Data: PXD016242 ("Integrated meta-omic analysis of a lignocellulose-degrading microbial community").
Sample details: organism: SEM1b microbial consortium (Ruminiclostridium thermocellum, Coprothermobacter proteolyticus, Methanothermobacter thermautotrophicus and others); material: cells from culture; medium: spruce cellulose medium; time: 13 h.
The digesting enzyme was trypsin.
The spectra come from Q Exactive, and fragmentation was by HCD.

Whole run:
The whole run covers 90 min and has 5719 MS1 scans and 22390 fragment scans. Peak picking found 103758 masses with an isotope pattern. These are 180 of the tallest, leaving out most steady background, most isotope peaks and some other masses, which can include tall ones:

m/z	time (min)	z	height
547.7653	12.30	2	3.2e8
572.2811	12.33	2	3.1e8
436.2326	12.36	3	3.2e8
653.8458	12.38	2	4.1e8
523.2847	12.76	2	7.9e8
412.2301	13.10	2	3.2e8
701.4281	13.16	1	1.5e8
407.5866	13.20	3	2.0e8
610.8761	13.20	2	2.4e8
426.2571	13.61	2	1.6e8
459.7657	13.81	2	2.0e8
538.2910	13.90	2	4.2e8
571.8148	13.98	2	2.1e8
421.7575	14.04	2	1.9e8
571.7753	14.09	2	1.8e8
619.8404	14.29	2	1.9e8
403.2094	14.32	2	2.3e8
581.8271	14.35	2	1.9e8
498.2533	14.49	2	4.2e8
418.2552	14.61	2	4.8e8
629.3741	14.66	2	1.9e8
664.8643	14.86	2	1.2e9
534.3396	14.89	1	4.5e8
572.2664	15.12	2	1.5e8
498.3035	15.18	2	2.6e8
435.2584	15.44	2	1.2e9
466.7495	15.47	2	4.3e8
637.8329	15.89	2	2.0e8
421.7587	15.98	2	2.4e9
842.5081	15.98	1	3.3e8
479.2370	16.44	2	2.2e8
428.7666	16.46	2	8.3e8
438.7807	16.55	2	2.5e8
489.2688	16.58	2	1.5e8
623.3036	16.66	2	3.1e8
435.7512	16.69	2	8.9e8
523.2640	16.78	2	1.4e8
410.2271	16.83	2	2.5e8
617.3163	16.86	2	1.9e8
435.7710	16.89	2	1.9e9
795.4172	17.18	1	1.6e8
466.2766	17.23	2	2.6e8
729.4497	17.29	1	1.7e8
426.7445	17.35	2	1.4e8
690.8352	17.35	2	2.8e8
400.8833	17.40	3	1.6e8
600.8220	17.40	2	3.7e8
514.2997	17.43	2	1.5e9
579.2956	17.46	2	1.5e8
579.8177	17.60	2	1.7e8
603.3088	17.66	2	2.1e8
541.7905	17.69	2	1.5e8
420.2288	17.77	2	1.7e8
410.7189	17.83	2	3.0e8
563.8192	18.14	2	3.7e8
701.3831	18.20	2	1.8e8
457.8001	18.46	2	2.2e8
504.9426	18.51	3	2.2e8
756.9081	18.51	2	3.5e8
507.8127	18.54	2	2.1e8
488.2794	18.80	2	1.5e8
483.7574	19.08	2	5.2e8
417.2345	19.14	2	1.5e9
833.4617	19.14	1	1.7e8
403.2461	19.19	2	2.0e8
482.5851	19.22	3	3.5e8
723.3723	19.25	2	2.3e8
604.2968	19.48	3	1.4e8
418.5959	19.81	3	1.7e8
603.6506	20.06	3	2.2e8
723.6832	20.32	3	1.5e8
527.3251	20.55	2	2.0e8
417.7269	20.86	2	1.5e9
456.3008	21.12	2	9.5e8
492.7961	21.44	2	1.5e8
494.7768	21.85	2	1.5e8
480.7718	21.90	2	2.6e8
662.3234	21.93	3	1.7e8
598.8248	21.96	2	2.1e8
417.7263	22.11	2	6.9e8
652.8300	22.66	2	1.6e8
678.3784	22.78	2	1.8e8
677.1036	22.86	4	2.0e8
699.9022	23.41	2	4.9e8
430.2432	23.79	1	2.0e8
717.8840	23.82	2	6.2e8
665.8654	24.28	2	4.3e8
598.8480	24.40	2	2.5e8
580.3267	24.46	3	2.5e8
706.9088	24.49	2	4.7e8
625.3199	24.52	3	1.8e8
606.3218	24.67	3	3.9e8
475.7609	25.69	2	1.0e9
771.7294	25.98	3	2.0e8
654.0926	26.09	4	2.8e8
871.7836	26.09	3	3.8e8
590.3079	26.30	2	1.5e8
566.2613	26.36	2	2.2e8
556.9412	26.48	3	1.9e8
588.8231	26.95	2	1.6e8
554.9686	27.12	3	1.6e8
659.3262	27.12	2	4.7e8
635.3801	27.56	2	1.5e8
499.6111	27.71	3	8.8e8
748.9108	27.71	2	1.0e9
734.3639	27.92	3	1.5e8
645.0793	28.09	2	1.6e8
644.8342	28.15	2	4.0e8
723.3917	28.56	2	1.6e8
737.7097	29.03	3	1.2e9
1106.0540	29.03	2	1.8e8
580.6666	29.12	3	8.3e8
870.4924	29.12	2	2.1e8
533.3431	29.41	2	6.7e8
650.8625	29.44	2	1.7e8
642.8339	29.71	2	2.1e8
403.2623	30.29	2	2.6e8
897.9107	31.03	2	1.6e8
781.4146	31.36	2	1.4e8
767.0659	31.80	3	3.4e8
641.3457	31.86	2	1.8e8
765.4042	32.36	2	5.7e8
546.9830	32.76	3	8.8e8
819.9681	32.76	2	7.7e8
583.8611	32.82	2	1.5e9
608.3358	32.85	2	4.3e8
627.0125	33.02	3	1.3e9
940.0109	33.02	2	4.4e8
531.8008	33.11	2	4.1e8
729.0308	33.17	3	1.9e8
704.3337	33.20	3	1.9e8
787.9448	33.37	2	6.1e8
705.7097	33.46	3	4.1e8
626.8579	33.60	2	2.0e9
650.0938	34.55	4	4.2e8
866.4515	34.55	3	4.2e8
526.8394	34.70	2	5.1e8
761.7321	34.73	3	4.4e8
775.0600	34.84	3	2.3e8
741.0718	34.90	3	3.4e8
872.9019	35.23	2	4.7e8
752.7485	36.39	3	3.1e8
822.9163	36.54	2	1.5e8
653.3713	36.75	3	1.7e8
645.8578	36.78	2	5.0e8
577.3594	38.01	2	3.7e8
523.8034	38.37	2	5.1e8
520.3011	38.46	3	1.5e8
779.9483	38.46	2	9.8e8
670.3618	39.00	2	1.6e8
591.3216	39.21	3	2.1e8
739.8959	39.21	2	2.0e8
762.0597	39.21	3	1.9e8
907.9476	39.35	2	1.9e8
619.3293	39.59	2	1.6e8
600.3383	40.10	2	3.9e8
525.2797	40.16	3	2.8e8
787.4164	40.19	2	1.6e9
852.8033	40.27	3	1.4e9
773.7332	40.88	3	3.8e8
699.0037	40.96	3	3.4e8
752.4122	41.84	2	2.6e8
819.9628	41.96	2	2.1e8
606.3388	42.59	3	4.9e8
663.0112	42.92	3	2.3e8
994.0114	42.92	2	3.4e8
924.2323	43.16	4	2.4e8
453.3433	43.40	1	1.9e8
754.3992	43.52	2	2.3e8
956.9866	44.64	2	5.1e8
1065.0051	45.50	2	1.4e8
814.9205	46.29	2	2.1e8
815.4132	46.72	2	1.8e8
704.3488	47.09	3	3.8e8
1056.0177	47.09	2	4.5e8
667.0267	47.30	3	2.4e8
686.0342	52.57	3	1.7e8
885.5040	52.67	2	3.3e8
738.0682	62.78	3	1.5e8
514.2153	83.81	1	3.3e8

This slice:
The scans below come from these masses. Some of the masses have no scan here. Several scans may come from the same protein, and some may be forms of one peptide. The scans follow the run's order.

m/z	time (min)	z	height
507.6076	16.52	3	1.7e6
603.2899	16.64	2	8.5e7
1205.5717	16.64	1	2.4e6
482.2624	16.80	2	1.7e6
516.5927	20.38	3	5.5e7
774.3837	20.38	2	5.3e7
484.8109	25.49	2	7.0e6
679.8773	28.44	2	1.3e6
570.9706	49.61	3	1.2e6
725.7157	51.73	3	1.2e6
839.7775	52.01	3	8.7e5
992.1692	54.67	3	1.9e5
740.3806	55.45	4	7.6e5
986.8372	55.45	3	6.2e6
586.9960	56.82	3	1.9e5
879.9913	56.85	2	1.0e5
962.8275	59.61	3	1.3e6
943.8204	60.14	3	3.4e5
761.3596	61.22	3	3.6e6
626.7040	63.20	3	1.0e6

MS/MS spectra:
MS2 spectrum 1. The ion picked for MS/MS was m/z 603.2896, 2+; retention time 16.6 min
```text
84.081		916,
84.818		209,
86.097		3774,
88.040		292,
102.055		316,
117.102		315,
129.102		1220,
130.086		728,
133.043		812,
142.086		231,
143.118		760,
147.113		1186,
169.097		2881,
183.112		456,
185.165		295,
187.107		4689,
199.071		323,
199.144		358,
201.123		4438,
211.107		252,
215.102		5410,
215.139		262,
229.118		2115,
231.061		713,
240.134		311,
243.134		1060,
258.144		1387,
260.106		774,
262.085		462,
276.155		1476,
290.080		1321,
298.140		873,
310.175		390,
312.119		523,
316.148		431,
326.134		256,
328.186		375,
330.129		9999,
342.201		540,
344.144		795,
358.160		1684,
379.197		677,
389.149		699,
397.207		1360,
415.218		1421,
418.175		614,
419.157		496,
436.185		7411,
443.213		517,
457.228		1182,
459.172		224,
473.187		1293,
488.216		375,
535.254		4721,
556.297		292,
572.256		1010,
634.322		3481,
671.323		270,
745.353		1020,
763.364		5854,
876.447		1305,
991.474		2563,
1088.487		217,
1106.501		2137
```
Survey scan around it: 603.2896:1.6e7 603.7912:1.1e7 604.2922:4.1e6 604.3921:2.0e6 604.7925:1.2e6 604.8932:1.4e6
Annotation: {"84.081": "K-NH3 immonium", "86.097": "L/I immonium", "88.040": "D immonium", "102.055": "E immonium", "129.102": "y(1)-H2O", "130.086": "y(1)-NH3", "133.043": "C(cam) immonium", "147.113": "y(1)", "187.107": "a(2)", "199.144": "int(VV)", "201.123": "int(DI-CO)", "215.102": "b(2)", "215.139": "int(IE-CO)", "229.118": "int(DI)", "231.061": "int(DD)", "243.134": "int(IE)", "258.144": "y(2)-H2O", "260.106": "int(VC[Carbamidomethyl])", "262.085": "int(C[Carbamidomethyl]E-CO)", "276.155": "y(2)", "290.080": "int(C[Carbamidomethyl]E)", "310.175": "int(EVV-H2O)", "312.119": "b(3)-H2O", "328.186": "int(EVV)", "330.129": "b(3)", "342.201": "int(IEV)", "344.144": "int(DDI)", "358.160": "int(DIE)", "389.149": "int(VC[Carbamidomethyl]E)", "415.218": "a(4)", "418.175": "y(3)-H2O", "419.157": "y(3)-NH3", "436.185": "y(3)", "443.213": "b(4)", "457.228": "int(DIEV)", "473.187": "int(DDIE)", "488.216": "int(EVVC[Carbamidomethyl])", "535.254": "y(4)", "572.256": "b(5)", "634.322": "y(5)", "671.323": "b(6)", "745.353": "y(6)-H2O", "763.364": "y(6)", "876.447": "y(7)", "991.474": "y(8)", "1088.487": "y(9)-H2O", "1106.501": "y(9)"}
First choice: VDDIEVVC[Carbamidomethyl]EK
How sure: firm, 99%
From: Pyruvate flavodoxin/ferredoxin oxidoreductase domain protein (Cthe_2392, A3DI15, Acetivibrio thermocellus)

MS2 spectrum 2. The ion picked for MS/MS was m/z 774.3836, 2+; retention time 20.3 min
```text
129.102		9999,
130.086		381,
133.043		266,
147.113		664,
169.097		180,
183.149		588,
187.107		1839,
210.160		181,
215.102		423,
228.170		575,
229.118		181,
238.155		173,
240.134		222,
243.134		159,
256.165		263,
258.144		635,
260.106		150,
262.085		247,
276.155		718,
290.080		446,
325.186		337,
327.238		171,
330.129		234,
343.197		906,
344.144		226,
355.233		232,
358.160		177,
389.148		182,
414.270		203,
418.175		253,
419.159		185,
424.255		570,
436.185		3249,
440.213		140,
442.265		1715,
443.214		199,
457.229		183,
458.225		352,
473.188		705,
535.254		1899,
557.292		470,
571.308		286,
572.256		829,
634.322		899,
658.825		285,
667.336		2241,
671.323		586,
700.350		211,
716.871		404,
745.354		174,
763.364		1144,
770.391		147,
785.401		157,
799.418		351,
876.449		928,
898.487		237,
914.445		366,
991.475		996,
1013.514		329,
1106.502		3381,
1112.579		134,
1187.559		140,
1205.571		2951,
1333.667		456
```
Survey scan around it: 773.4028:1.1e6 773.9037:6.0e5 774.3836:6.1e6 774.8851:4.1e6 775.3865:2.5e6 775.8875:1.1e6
Relative to scan 1, the neutral mass is about 342.19 Da heavier. Shared peaks include that scan's y(2), y(3), y(4), y(5), y(6), y(7), y(8) and y(9). Shifted by that mass: scan 1's b(2) to 557.292 (b(5) here), b(4) to 785.401 (b(7) here), b(5) to 914.445 (b(8) here), b(6) to 1013.514 (b(9) here).
Annotation: {"129.102": "y(1)-H2O", "130.086": "y(1)-NH3", "133.043": "C(cam) immonium", "147.113": "y(1)", "187.107": "a(2)", "215.102": "b(2)", "228.170": "int(VK)", "229.118": "int(DI)", "243.134": "int(IE)", "258.144": "y(2)-H2O", "260.106": "int(VC[Carbamidomethyl])", "262.085": "int(C[Carbamidomethyl]E-CO)", "276.155": "y(2)", "290.080": "int(C[Carbamidomethyl]E)", "325.186": "b(3)-H2O", "327.238": "int(VKV)", "330.129": "int(VDD)", "343.197": "b(3)", "344.144": "int(DDI)", "358.160": "int(DIE)", "389.148": "int(VC[Carbamidomethyl]E)", "414.270": "a(4)", "418.175": "y(3)-H2O", "419.159": "y(3)-NH3", "424.255": "b(4)-H2O", "436.185": "y(3)", "442.265": "b(4)", "443.214": "int(VDDI)", "457.229": "int(DIEV)", "458.225": "int(KVDD)", "473.188": "int(DDIE)", "535.254": "y(4)", "557.292": "b(5)", "634.322": "y(5)", "658.825": "y(11)-NH3²⁺", "667.336": "y(11)²⁺", "716.871": "y(12)²⁺", "745.354": "y(6)-H2O", "763.364": "y(6)", "785.401": "b(7)", "876.449": "y(7)", "914.445": "b(8)", "991.475": "y(8)", "1013.514": "b(9)", "1106.502": "y(9)", "1112.579": "b(10)", "1187.559": "y(10)-H2O", "1205.571": "y(10)", "1333.667": "y(11)"}
First choice: DVKVDDIEVVC[Carbamidomethyl]EK
How sure: firm, 99%
From: Pyruvate flavodoxin/ferredoxin oxidoreductase domain protein (Cthe_2392, A3DI15, Acetivibrio thermocellus)

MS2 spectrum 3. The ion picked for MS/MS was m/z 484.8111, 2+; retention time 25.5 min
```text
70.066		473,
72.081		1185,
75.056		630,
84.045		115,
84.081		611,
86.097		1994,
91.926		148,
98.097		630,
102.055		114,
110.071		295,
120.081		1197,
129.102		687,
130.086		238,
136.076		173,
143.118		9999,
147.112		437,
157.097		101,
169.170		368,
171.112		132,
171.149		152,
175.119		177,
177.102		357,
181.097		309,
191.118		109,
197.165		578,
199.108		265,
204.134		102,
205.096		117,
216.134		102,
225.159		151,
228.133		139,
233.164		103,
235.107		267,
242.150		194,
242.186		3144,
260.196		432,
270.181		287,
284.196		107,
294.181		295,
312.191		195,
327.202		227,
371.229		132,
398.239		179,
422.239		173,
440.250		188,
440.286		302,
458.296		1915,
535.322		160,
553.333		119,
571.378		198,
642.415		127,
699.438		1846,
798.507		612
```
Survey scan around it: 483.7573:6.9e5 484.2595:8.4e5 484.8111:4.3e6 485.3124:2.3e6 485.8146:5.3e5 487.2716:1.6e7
Annotation: {"70.066": "P immonium", "84.081": "K-NH3 immonium", "86.097": "L/I immonium", "129.102": "y(1)-H2O", "130.086": "y(1)-NH3", "143.118": "a(1)", "147.112": "y(1)", "228.133": "int(IN)", "284.196": "b(2)", "294.181": "int(PIT-H2O)", "312.191": "int(PIT)", "398.239": "b(3)", "440.286": "y(4)-H2O", "458.296": "y(4)", "571.378": "y(5)", "798.507": "y(7)"}
First choice: K[Acetyl]INLPITK
How sure: tentative, 60%
Competing matches: [Acetyl]-KINLPITK, speculative, 35%
The peaks do not settle the modification site.
From: Hydro-lyases, Fe-S type, tartrate/fumarate subfamily, beta region (fumB, F4LVE0, Tepidanaerobacter acetatoxydans)

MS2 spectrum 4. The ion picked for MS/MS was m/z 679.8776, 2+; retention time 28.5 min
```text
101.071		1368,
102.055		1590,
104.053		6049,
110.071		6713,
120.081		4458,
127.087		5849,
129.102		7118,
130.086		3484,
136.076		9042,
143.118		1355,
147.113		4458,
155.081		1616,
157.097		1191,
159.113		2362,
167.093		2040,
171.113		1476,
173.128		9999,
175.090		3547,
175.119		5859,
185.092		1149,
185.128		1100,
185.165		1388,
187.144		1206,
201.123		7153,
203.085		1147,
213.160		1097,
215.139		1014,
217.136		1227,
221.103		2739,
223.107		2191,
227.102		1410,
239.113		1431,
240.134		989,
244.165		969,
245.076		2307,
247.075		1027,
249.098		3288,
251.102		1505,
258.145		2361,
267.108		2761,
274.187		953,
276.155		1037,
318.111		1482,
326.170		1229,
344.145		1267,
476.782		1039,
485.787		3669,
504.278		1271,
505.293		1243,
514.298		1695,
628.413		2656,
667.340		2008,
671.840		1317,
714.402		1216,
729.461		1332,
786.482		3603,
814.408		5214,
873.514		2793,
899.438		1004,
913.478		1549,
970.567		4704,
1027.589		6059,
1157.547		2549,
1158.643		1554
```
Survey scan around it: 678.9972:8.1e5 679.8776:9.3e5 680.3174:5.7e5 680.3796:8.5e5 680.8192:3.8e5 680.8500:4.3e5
Annotation: {"104.053": "M immonium", "173.128": "a(2)", "175.119": "y(1)", "201.123": "b(2)", "274.187": "y(2)", "476.782": "y(10)-H2O²⁺", "485.787": "y(10)²⁺", "505.293": "y(11)-H2O²⁺", "514.298": "y(11)²⁺", "628.413": "y(6)", "729.461": "y(7)", "786.482": "y(8)", "873.514": "y(9)", "970.567": "y(10)", "1027.589": "y(11)"}
First choice: SLMGPSGTGALLVR
How sure: firm, 99%
From: cysteine desulfurase (COPRO5265_0210, B5Y732, Coprothermobacter proteolyticus)

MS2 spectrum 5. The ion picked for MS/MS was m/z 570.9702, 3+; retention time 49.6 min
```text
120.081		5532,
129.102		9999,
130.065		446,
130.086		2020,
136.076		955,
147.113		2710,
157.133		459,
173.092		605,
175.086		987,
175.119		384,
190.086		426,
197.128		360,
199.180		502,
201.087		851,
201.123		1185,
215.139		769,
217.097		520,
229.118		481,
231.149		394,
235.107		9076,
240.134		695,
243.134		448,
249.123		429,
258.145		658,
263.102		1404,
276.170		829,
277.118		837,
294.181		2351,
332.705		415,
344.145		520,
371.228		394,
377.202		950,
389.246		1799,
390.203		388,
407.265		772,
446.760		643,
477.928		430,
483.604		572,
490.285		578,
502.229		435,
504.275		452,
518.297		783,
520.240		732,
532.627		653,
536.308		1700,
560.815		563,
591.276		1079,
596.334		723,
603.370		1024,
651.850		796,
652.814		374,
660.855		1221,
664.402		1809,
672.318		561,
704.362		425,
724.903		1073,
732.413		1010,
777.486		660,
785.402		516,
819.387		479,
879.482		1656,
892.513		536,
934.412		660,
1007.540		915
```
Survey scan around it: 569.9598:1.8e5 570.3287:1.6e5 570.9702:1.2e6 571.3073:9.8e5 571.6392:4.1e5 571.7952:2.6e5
Annotation: {"120.081": "F immonium", "129.102": "y(1)-H2O", "130.086": "y(1)-NH3", "147.113": "y(1)", "276.170": "y(2)-H2O", "294.181": "y(2)", "332.705": "y(5)²⁺", "371.228": "int(LEK)", "389.246": "y(6)²⁺", "407.265": "y(3)", "518.297": "int(EKLF)", "664.402": "y(5)", "777.486": "y(6)", "934.412": "b(8)"}
First choice: TSEQVM[Oxidation]ELLEKLFK
How sure: tentative, 55%
Competing matches: TSEQVM[Oxidation]ELLKELFK, speculative, 10%; none of these, speculative, 35%
Two adjacent residues could be the other way round.
From: Putative ABC transport system ATP-binding protein (SAMN05660923_01308, A0A1H2WPU9, Tepidimicrobium xylanilyticum), if the peptide is right

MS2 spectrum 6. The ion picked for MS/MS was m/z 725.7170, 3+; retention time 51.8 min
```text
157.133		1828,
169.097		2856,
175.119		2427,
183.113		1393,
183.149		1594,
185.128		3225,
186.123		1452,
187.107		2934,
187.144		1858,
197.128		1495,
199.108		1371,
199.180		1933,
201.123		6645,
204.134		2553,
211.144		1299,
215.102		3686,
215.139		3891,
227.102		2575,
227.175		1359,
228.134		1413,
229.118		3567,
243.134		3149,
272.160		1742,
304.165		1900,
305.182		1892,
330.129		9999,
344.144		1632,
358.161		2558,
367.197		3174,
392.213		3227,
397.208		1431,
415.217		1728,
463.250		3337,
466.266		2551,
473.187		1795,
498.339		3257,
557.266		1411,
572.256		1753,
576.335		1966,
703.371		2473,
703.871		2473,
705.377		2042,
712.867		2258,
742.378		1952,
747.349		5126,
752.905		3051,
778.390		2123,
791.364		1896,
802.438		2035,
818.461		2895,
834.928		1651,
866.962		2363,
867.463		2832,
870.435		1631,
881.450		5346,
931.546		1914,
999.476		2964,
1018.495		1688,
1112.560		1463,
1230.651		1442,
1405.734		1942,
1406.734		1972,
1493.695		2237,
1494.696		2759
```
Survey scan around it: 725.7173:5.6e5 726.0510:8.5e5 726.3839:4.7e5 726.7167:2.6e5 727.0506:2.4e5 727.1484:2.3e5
Relative to scan 1, the neutral mass is about 969.56 Da heavier. The peaks in common include scan 1's b(2), b(3) and b(5). Shifted by that mass: that scan's y(3) to 1405.734 (y(12) here).
Annotation: {"186.123": "y(2)-H2O", "187.107": "a(2)", "204.134": "y(2)", "215.102": "b(2)", "272.160": "int(IAS)", "305.182": "y(3)", "330.129": "b(3)", "344.144": "int(DDI)", "358.161": "int(DIE)", "392.213": "y(4)", "463.250": "y(5)", "473.187": "int(DDIE)", "572.256": "b(5)", "576.335": "y(6)", "703.371": "y(12)²⁺", "703.871": "y(12)²⁺ 13C", "705.377": "y(7)", "752.905": "y(13)²⁺", "802.438": "y(14)²⁺", "818.461": "y(8)", "866.962": "y(15)²⁺", "867.463": "y(15)²⁺ 13C", "931.546": "y(9)", "1405.734": "y(12)", "1406.734": "y(12) 13C"}
First choice: VDDIEVVC[Carbamidomethyl]EK[Carbamidomethyl]LLEIASTGK
How sure: fair, 70%
Competing matches: none of these, speculative, 30%
From: Pyruvate flavodoxin/ferredoxin oxidoreductase domain protein (Cthe_2392, A3DI15, Acetivibrio thermocellus), if the peptide is right

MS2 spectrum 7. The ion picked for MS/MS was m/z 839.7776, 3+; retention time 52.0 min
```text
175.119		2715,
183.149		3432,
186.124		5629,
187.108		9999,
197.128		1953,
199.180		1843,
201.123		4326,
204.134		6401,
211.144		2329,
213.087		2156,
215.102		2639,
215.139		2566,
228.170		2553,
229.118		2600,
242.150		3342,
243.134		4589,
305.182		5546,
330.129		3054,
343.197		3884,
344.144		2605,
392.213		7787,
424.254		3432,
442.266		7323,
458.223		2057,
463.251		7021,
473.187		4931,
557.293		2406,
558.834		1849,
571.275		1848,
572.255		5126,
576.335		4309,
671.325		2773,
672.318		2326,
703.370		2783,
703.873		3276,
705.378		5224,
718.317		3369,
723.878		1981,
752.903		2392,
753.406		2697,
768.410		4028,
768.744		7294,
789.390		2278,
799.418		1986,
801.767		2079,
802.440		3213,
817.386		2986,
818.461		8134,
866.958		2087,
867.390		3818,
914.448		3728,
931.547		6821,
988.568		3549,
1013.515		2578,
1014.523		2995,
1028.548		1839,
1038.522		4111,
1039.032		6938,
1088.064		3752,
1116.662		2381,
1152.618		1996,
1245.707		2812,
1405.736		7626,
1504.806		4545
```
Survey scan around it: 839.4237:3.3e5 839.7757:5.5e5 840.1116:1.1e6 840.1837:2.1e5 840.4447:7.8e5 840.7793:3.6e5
Relative to scan 2, this peptide measures about 969.56 Da heavier. Shared peaks include that scan's b(2), b(3), b(4), b(5), b(8) and b(9). Moved by the same mass: that scan's y(1) to 1116.662 (y(10) here), y(2) to 1245.707 (y(11) here), y(3) to 1405.736 (y(12) here), y(4) to 1504.806 (y(13) here).
Annotation: {"186.124": "y(2)-H2O", "187.108": "a(2)", "201.123": "int(DI-CO)", "204.134": "y(2)", "215.102": "b(2)", "215.139": "int(IE-CO)", "228.170": "int(VK)", "229.118": "int(DI)", "243.134": "int(IE)", "305.182": "y(3)", "330.129": "int(VDD)", "343.197": "b(3)", "344.144": "int(DDI)", "392.213": "y(4)", "424.254": "b(4)-H2O", "442.266": "b(4)", "458.223": "int(KVDD)", "463.251": "y(5)", "473.187": "int(DDIE)", "557.293": "b(5)", "558.834": "y(10)²⁺", "576.335": "y(6)", "672.318": "b(6)", "703.370": "y(12)²⁺", "703.873": "y(12)²⁺ 13C", "705.378": "y(7)", "752.903": "y(13)²⁺", "753.406": "y(13)²⁺ 13C", "768.410": "y(20)³⁺", "768.744": "y(20)³⁺ 13C", "802.440": "y(14)²⁺", "818.461": "y(8)", "866.958": "y(15)²⁺", "914.448": "b(8)", "931.547": "y(9)", "1013.515": "b(9)", "1014.523": "b(9) 13C", "1038.522": "y(18)²⁺", "1039.032": "y(18)²⁺ 13C", "1088.064": "y(19)²⁺", "1116.662": "y(10)", "1245.707": "y(11)", "1405.736": "y(12)", "1504.806": "y(13)"}
First choice: DVKVDDIEVVC[Carbamidomethyl]EK[Carbamidomethyl]LLEIASTGK
How sure: fair, 75%
Competing matches: none of these, speculative, 25%
From: Pyruvate flavodoxin/ferredoxin oxidoreductase domain protein (Cthe_2392, A3DI15, Acetivibrio thermocellus), if the peptide is right

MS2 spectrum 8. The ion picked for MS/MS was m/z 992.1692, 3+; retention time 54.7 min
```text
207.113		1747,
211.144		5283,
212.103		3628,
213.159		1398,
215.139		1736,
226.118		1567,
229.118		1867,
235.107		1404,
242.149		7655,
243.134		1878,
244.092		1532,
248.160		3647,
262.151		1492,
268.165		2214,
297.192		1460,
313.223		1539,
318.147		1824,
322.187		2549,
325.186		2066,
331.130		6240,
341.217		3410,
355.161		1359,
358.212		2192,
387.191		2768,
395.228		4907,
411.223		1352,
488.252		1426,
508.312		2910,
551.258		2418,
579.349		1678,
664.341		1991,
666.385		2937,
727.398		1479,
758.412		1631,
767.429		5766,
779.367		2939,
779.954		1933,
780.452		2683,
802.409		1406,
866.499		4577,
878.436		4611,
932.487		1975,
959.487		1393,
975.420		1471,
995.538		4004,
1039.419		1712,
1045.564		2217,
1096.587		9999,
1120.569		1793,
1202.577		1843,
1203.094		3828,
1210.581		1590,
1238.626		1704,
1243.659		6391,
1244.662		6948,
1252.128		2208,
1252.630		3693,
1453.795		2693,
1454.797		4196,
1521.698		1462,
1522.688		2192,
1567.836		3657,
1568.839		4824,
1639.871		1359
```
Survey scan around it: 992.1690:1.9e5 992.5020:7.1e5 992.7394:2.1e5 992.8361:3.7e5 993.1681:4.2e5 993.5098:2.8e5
Annotation: {"212.103": "int(GGP)", "242.149": "b(3)", "248.160": "y(2)", "268.165": "int(GPL)", "313.223": "a(4)", "318.147": "int(AVM[Oxidation])", "325.186": "int(GGPL)", "341.217": "b(4)", "358.212": "int(PLF)", "395.228": "y(3)", "488.252": "b(5)", "508.312": "y(4)", "579.349": "y(5)", "666.385": "y(6)", "727.398": "y(13)²⁺", "767.429": "y(7)", "802.409": "b(8)", "866.499": "y(8)", "995.538": "y(9)", "1096.587": "y(10)", "1243.659": "y(11)", "1244.662": "y(11) 13C", "1453.795": "y(13)", "1454.797": "y(13) 13C", "1521.698": "b(16)", "1522.688": "b(16) 13C", "1567.836": "y(15)", "1568.839": "y(15) 13C"}
First choice: AVAVM[Oxidation]DKADSFNAAGGPLFTEVTSALFTK
How sure: firm, 99%
From: Pyruvate flavodoxin/ferredoxin oxidoreductase domain protein (Cthe_2392, A3DI15, Acetivibrio thermocellus)

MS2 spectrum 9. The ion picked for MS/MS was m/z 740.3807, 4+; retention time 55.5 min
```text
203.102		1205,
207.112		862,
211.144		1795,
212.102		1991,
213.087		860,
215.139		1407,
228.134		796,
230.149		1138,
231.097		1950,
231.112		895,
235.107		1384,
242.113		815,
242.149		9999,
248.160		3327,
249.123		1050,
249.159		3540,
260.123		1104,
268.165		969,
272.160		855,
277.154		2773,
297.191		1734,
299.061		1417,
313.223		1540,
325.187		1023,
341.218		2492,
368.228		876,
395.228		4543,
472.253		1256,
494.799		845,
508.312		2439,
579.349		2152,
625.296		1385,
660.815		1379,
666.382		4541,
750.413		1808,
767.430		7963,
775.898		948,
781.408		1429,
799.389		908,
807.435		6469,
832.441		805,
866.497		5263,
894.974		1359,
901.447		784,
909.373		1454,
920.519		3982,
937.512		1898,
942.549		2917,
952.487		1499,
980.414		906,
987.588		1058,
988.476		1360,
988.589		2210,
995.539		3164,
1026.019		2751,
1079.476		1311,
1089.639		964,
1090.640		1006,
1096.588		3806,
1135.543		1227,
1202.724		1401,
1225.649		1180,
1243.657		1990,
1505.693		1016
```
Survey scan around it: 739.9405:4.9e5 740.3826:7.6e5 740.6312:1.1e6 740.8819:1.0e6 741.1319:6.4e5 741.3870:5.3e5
Relative to scan 8, the neutral mass is about 15.99 Da lighter. Shared peaks include scan 8's y(4), y(5), y(6), y(7), y(8), y(9), y(10) and y(11). Moved by the same mass: scan 8's b(16) to 1505.693.
Annotation: {"203.102": "int(TE-CO)", "207.112": "int(SF-CO)", "211.144": "int(PL)", "212.102": "int(GGP)", "213.087": "int(TE-H2O)", "230.149": "y(2)-H2O", "231.097": "int(TE)", "231.112": "int(FT-H2O)", "235.107": "int(SF)", "242.113": "int(TSA-H2O)", "242.149": "b(3)", "248.160": "y(2)", "249.123": "int(FT)", "260.123": "int(TSA)", "268.165": "int(GPL)", "272.160": "int(SAL)", "313.223": "a(4)", "325.187": "int(GGPL)", "341.218": "b(4)", "395.228": "y(3)", "508.312": "y(4)", "579.349": "y(5)", "625.296": "b(12)²⁺", "660.815": "b(13)²⁺", "666.382": "y(6)", "767.430": "y(7)", "866.497": "y(8)", "901.447": "b(9)", "988.476": "b(10)", "995.539": "y(9)", "1096.588": "y(10)", "1135.543": "b(11)", "1225.649": "y(11)-H2O", "1243.657": "y(11)", "1505.693": "b(16)"}
First choice: AVAVMDKADSFNAAGGPLFTEVTSALFTK
How sure: firm, 99%
From: Pyruvate flavodoxin/ferredoxin oxidoreductase domain protein (Cthe_2392, A3DI15, Acetivibrio thermocellus)

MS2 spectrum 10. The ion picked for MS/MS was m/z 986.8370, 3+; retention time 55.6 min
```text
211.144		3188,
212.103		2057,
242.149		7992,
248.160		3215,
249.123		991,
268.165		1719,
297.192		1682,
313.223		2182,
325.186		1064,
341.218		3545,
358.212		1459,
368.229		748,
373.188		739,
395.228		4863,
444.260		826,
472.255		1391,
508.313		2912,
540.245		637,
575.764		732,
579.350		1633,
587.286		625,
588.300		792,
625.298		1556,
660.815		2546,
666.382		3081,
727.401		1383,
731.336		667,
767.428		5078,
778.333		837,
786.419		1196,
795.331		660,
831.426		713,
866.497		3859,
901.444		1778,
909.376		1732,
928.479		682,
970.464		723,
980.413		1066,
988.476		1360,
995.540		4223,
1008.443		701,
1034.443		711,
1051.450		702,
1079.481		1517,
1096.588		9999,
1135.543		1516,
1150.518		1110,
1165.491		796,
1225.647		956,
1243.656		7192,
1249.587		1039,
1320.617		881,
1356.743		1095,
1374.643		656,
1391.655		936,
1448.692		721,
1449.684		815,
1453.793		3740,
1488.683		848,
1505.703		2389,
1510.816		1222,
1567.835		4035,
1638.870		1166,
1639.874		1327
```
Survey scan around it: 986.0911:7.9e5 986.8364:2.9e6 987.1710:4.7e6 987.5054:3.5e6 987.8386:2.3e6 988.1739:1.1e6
Same neutral mass as scan 9, at another charge and at about the same time. Recurring here: that scan's y(4), y(5), y(6), y(7), y(8), y(9), y(10) and y(11).
Annotation: {"211.144": "int(PL)", "212.103": "int(GGP)", "242.149": "b(3)", "248.160": "y(2)", "249.123": "int(FT)", "268.165": "int(GPL)", "313.223": "a(4)", "325.186": "int(GGPL)", "341.218": "b(4)", "358.212": "int(PLF)", "395.228": "y(3)", "444.260": "a(5)", "472.255": "b(5)", "508.313": "y(4)", "579.350": "y(5)", "587.286": "b(6)", "588.300": "int(PLFTE)", "625.298": "b(12)²⁺", "660.815": "b(13)²⁺", "666.382": "y(6)", "727.401": "y(13)²⁺", "767.428": "y(7)", "786.419": "b(8)", "866.497": "y(8)", "901.444": "b(9)", "970.464": "b(10)-H2O", "988.476": "b(10)", "995.540": "y(9)", "1096.588": "y(10)", "1135.543": "b(11)", "1225.647": "y(11)-H2O", "1243.656": "y(11)", "1249.587": "b(12)", "1320.617": "b(13)", "1356.743": "y(12)", "1374.643": "b(14)-NH3", "1391.655": "b(14)", "1448.692": "b(15)", "1449.684": "b(15) 13C", "1453.793": "y(13)", "1488.683": "b(16)-NH3", "1505.703": "b(16)", "1510.816": "y(14)", "1567.835": "y(15)", "1638.870": "y(16)", "1639.874": "y(16) 13C"}
First choice: AVAVMDKADSFNAAGGPLFTEVTSALFTK
How sure: firm, 99%
From: Pyruvate flavodoxin/ferredoxin oxidoreductase domain protein (Cthe_2392, A3DI15, Acetivibrio thermocellus)

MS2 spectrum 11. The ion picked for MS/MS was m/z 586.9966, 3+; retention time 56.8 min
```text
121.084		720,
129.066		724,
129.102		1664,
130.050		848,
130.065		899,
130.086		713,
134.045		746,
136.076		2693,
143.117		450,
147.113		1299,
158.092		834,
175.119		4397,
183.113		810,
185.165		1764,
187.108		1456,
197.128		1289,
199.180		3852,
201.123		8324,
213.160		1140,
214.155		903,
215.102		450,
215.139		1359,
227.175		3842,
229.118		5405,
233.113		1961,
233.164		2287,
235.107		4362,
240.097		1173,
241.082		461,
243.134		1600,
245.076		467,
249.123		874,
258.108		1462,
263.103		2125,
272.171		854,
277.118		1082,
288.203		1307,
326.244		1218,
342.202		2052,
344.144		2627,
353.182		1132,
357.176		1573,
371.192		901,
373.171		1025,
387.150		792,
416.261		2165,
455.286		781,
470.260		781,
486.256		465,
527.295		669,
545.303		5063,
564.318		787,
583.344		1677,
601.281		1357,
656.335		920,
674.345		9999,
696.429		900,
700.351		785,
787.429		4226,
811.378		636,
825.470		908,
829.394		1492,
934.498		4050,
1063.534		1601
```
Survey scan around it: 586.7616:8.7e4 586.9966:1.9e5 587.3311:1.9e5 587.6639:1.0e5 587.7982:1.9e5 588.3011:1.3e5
Annotation: {"158.092": "y(1)-NH3", "175.119": "y(1)", "199.180": "a(2)", "227.175": "b(2)", "288.203": "y(2)", "342.202": "b(3)", "357.176": "int(IDQ)", "470.260": "b(4)", "564.318": "y(4)", "583.344": "b(5)", "696.429": "b(6)", "825.470": "b(7)"}
First choice: IIDQLLEKNQEFLR
How sure: firm, 99%
From: Carbonic anhydrase (HA285_00430, A0A7J4MTK7, Methanothermobacter thermautotrophicus)

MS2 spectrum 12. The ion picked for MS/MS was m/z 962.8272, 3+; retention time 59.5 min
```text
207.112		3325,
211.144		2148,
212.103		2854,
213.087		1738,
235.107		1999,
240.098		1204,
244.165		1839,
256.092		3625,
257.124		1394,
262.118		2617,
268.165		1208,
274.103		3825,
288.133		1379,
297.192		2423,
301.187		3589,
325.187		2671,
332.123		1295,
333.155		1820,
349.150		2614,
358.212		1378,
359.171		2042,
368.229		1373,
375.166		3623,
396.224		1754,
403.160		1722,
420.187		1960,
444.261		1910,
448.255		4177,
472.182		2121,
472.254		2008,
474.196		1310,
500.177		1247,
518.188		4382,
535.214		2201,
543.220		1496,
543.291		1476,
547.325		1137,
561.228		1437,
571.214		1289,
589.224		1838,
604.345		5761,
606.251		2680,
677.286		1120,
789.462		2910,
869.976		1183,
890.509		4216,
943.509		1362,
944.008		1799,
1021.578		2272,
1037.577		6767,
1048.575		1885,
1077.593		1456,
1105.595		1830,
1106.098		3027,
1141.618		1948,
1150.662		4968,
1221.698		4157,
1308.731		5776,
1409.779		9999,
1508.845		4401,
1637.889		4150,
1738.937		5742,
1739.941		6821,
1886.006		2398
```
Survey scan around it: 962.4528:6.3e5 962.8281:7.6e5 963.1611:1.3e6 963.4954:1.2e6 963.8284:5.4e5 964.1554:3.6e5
Annotation: {"207.112": "int(SF-CO)", "211.144": "int(PL)", "212.103": "int(GGP)", "235.107": "int(SF)", "244.165": "y(2)", "256.092": "b(3)-H2O", "257.124": "int(NAA)", "262.118": "int(FN)", "268.165": "int(GPL)", "274.103": "b(3)", "301.187": "y(3)", "325.187": "int(GGPL)", "333.155": "int(FNA)", "349.150": "int(SFN)", "358.212": "int(PLF)", "403.160": "b(4)-H2O", "420.187": "int(SFNA)", "448.255": "y(4)", "518.188": "b(5)-NH3", "535.214": "b(5)", "547.325": "y(5)", "589.224": "b(6)-NH3", "604.345": "y(6)", "606.251": "b(6)", "677.286": "b(7)", "789.462": "y(7)", "869.976": "y(16)²⁺", "890.509": "y(8)", "943.509": "y(17)²⁺", "944.008": "y(17)²⁺ 13C", "1037.577": "y(9)", "1048.575": "y(19)²⁺", "1105.595": "y(21)²⁺", "1106.098": "y(21)²⁺ 13C", "1150.662": "y(10)", "1221.698": "y(11)", "1308.731": "y(12)", "1409.779": "y(13)", "1508.845": "y(14)", "1637.889": "y(15)", "1738.937": "y(16)", "1739.941": "y(16) 13C", "1886.006": "y(17)"}
First choice: ADSFNAAGGPLFTEVTSALFTK[Carbamidomethyl]GVFGPK
How sure: good, 90%
From: Pyruvate flavodoxin/ferredoxin oxidoreductase domain protein (Cthe_2392, A3DI15, Acetivibrio thermocellus)

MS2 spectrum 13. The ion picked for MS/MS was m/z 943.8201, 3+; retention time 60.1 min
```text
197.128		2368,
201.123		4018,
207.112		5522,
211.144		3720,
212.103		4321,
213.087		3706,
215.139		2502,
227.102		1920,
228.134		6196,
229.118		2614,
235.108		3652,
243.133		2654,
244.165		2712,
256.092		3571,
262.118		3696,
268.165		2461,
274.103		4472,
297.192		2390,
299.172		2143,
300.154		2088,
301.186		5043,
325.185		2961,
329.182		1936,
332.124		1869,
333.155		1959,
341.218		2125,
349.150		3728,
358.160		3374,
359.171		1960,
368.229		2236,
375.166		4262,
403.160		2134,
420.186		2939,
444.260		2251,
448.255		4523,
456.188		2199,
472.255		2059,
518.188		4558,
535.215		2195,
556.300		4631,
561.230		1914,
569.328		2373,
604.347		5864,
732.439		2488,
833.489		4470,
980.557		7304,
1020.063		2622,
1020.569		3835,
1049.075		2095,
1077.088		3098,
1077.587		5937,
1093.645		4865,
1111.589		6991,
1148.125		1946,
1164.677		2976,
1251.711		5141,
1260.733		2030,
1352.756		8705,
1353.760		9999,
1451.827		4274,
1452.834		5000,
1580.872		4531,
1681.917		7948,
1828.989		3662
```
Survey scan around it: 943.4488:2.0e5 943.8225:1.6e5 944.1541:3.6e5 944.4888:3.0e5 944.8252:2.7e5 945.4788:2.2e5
Relative to scan 12, this peptide measures about 57.02 Da lighter. Recurring here: that scan's b(3), b(5), y(2), y(3), y(4) and y(6). Moved by the same mass: scan 12's y(7) to 732.439, y(8) to 833.489, y(9) to 980.557, y(10) to 1093.645, y(11) to 1164.677.
Annotation: {"201.123": "int(VT)", "207.112": "int(SF-CO)", "211.144": "int(PL)", "212.103": "int(GGP)", "229.118": "int(EV)", "235.108": "int(SF)", "244.165": "y(2)", "256.092": "b(3)-H2O", "262.118": "int(FN)", "268.165": "int(GPL)", "274.103": "b(3)", "301.186": "y(3)", "325.185": "int(GGPL)", "333.155": "int(FNA)", "349.150": "int(SFN)", "403.160": "b(4)-H2O", "420.186": "int(SFNA)", "448.255": "y(4)", "518.188": "b(5)-NH3", "535.215": "b(5)", "604.347": "y(6)", "732.439": "y(7)", "833.489": "y(8)", "980.557": "y(9)", "1020.063": "y(19)²⁺", "1020.569": "y(19)²⁺ 13C", "1077.088": "y(21)²⁺", "1077.587": "y(21)²⁺ 13C", "1093.645": "y(10)", "1148.125": "y(23)²⁺", "1164.677": "y(11)", "1251.711": "y(12)", "1352.756": "y(13)", "1353.760": "y(13) 13C", "1451.827": "y(14)", "1452.834": "y(14) 13C", "1580.872": "y(15)", "1681.917": "y(16)", "1828.989": "y(17)"}
First choice: ADSFNAAGGPLFTEVTSALFTKGVFGPK
How sure: firm, 99%
From: Pyruvate flavodoxin/ferredoxin oxidoreductase domain protein (Cthe_2392, A3DI15, Acetivibrio thermocellus)

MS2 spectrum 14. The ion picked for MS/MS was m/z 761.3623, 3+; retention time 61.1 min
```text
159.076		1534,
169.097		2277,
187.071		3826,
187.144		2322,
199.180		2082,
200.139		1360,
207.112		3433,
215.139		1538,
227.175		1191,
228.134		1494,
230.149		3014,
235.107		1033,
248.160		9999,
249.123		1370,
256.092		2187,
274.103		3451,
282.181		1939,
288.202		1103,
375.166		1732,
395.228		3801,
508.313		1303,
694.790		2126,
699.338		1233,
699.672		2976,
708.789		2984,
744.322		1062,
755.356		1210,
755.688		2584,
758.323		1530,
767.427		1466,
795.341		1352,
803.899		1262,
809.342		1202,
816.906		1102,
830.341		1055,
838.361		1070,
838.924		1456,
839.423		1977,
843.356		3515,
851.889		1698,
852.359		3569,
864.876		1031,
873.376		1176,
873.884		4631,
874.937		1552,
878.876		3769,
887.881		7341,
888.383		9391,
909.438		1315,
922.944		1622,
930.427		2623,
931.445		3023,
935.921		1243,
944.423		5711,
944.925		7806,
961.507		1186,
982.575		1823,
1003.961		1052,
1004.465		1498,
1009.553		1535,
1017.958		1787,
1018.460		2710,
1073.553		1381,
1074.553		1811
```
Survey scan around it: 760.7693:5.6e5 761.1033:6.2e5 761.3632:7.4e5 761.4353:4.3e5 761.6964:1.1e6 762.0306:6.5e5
Annotation: {"159.076": "a(2)", "187.071": "b(2)", "230.149": "y(2)-H2O", "248.160": "y(2)", "256.092": "b(3)-H2O", "274.103": "b(3)", "395.228": "y(3)", "508.313": "y(4)", "699.338": "y(20)³⁺", "699.672": "y(20)³⁺ 13C", "755.356": "precursor-H2O³⁺", "755.688": "precursor-NH3³⁺", "767.427": "y(7)", "888.383": "b(10)", "922.944": "y(18)-NH3²⁺", "931.445": "y(18)²⁺"}
First choice: ADSFNAAGGPLFTEVTSALFTK with a calcium ion in place of two protons (+37.947 Da); the site is not settled
How sure: tentative, 40%
Competing matches: none of these, tentative, 60%
From: Pyruvate flavodoxin/ferredoxin oxidoreductase domain protein (Cthe_2392, A3DI15, Acetivibrio thermocellus), if the peptide is right

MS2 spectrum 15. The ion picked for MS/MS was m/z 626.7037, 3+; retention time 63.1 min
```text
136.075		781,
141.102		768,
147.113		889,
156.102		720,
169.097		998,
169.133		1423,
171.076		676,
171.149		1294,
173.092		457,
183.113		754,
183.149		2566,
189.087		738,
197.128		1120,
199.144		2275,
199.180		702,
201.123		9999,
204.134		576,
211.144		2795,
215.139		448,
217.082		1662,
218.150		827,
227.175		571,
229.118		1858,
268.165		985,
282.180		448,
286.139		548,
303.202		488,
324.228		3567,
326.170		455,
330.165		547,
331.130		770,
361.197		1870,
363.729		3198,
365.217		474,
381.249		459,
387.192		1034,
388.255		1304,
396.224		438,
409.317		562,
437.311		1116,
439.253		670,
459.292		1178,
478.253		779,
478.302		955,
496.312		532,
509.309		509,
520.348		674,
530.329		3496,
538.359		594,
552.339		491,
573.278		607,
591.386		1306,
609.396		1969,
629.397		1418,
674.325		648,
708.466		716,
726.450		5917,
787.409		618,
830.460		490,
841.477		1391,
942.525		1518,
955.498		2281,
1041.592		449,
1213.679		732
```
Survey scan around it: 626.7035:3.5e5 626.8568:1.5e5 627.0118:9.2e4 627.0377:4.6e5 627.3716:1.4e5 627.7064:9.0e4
Annotation: none made
First choice: none found

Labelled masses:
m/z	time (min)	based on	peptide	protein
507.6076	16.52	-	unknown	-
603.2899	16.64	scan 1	VDDIEVVC[Carbamidomethyl]EK	Pyruvate flavodoxin/ferredoxin oxidoreductase domain protein (A3DI15)
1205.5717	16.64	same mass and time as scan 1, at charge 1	VDDIEVVC[Carbamidomethyl]EK	Pyruvate flavodoxin/ferredoxin oxidoreductase domain protein (A3DI15)
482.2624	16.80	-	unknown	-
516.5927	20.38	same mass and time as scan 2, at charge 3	DVKVDDIEVVC[Carbamidomethyl]EK	Pyruvate flavodoxin/ferredoxin oxidoreductase domain protein (A3DI15)
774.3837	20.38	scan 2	DVKVDDIEVVC[Carbamidomethyl]EK	Pyruvate flavodoxin/ferredoxin oxidoreductase domain protein (A3DI15)
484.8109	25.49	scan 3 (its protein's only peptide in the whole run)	K[Acetyl]INLPITK (site uncertain)	fumB (rests on one peptide)
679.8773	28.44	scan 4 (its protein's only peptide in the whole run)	SLMGPSGTGALLVR	cysteine desulfurase (B5Y732) (rests on one peptide)
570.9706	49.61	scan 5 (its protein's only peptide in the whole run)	TSEQVM[Oxidation]ELLEKLFK (uncertain)	Putative ABC transport system ATP-binding protein (A0A1H2WPU9), if the peptide is right (rests on one peptide)
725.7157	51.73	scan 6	VDDIEVVC[Carbamidomethyl]EK[Carbamidomethyl]LLEIASTGK (uncertain)	Pyruvate flavodoxin/ferredoxin oxidoreductase domain protein (A3DI15), if the peptide is right
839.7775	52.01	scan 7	DVKVDDIEVVC[Carbamidomethyl]EK[Carbamidomethyl]LLEIASTGK (uncertain)	Pyruvate flavodoxin/ferredoxin oxidoreductase domain protein (A3DI15), if the peptide is right
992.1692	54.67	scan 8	AVAVM[Oxidation]DKADSFNAAGGPLFTEVTSALFTK	Pyruvate flavodoxin/ferredoxin oxidoreductase domain protein (A3DI15)
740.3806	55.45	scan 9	AVAVMDKADSFNAAGGPLFTEVTSALFTK	Pyruvate flavodoxin/ferredoxin oxidoreductase domain protein (A3DI15)
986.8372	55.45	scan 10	AVAVMDKADSFNAAGGPLFTEVTSALFTK	Pyruvate flavodoxin/ferredoxin oxidoreductase domain protein (A3DI15)
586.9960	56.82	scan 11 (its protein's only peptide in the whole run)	IIDQLLEKNQEFLR	Carbonic anhydrase (A0A7J4MTK7) (rests on one peptide)
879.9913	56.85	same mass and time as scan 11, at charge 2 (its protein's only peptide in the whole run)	IIDQLLEKNQEFLR	Carbonic anhydrase (A0A7J4MTK7) (rests on one peptide)
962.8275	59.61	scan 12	ADSFNAAGGPLFTEVTSALFTK[Carbamidomethyl]GVFGPK	Pyruvate flavodoxin/ferredoxin oxidoreductase domain protein (A3DI15)
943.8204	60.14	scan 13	ADSFNAAGGPLFTEVTSALFTKGVFGPK	Pyruvate flavodoxin/ferredoxin oxidoreductase domain protein (A3DI15)
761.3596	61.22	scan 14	ADSFNAAGGPLFTEVTSALFTK and a calcium ion in place of two protons (+37.947 Da), position not fixed by the fragments (only a guess)	Pyruvate flavodoxin/ferredoxin oxidoreductase domain protein (A3DI15), if the peptide is right
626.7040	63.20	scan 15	unknown	-

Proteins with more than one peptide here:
- Scans 1, 2, 8, 9, 10, 12 and 13: 4 peptides of Pyruvate flavodoxin/ferredoxin oxidoreductase domain protein (Cthe_2392, A3DI15, Acetivibrio thermocellus). These scans cover residues 315-349 and 361-373 of its 394 residues. Scans 6, 7 and 14 may belong here too.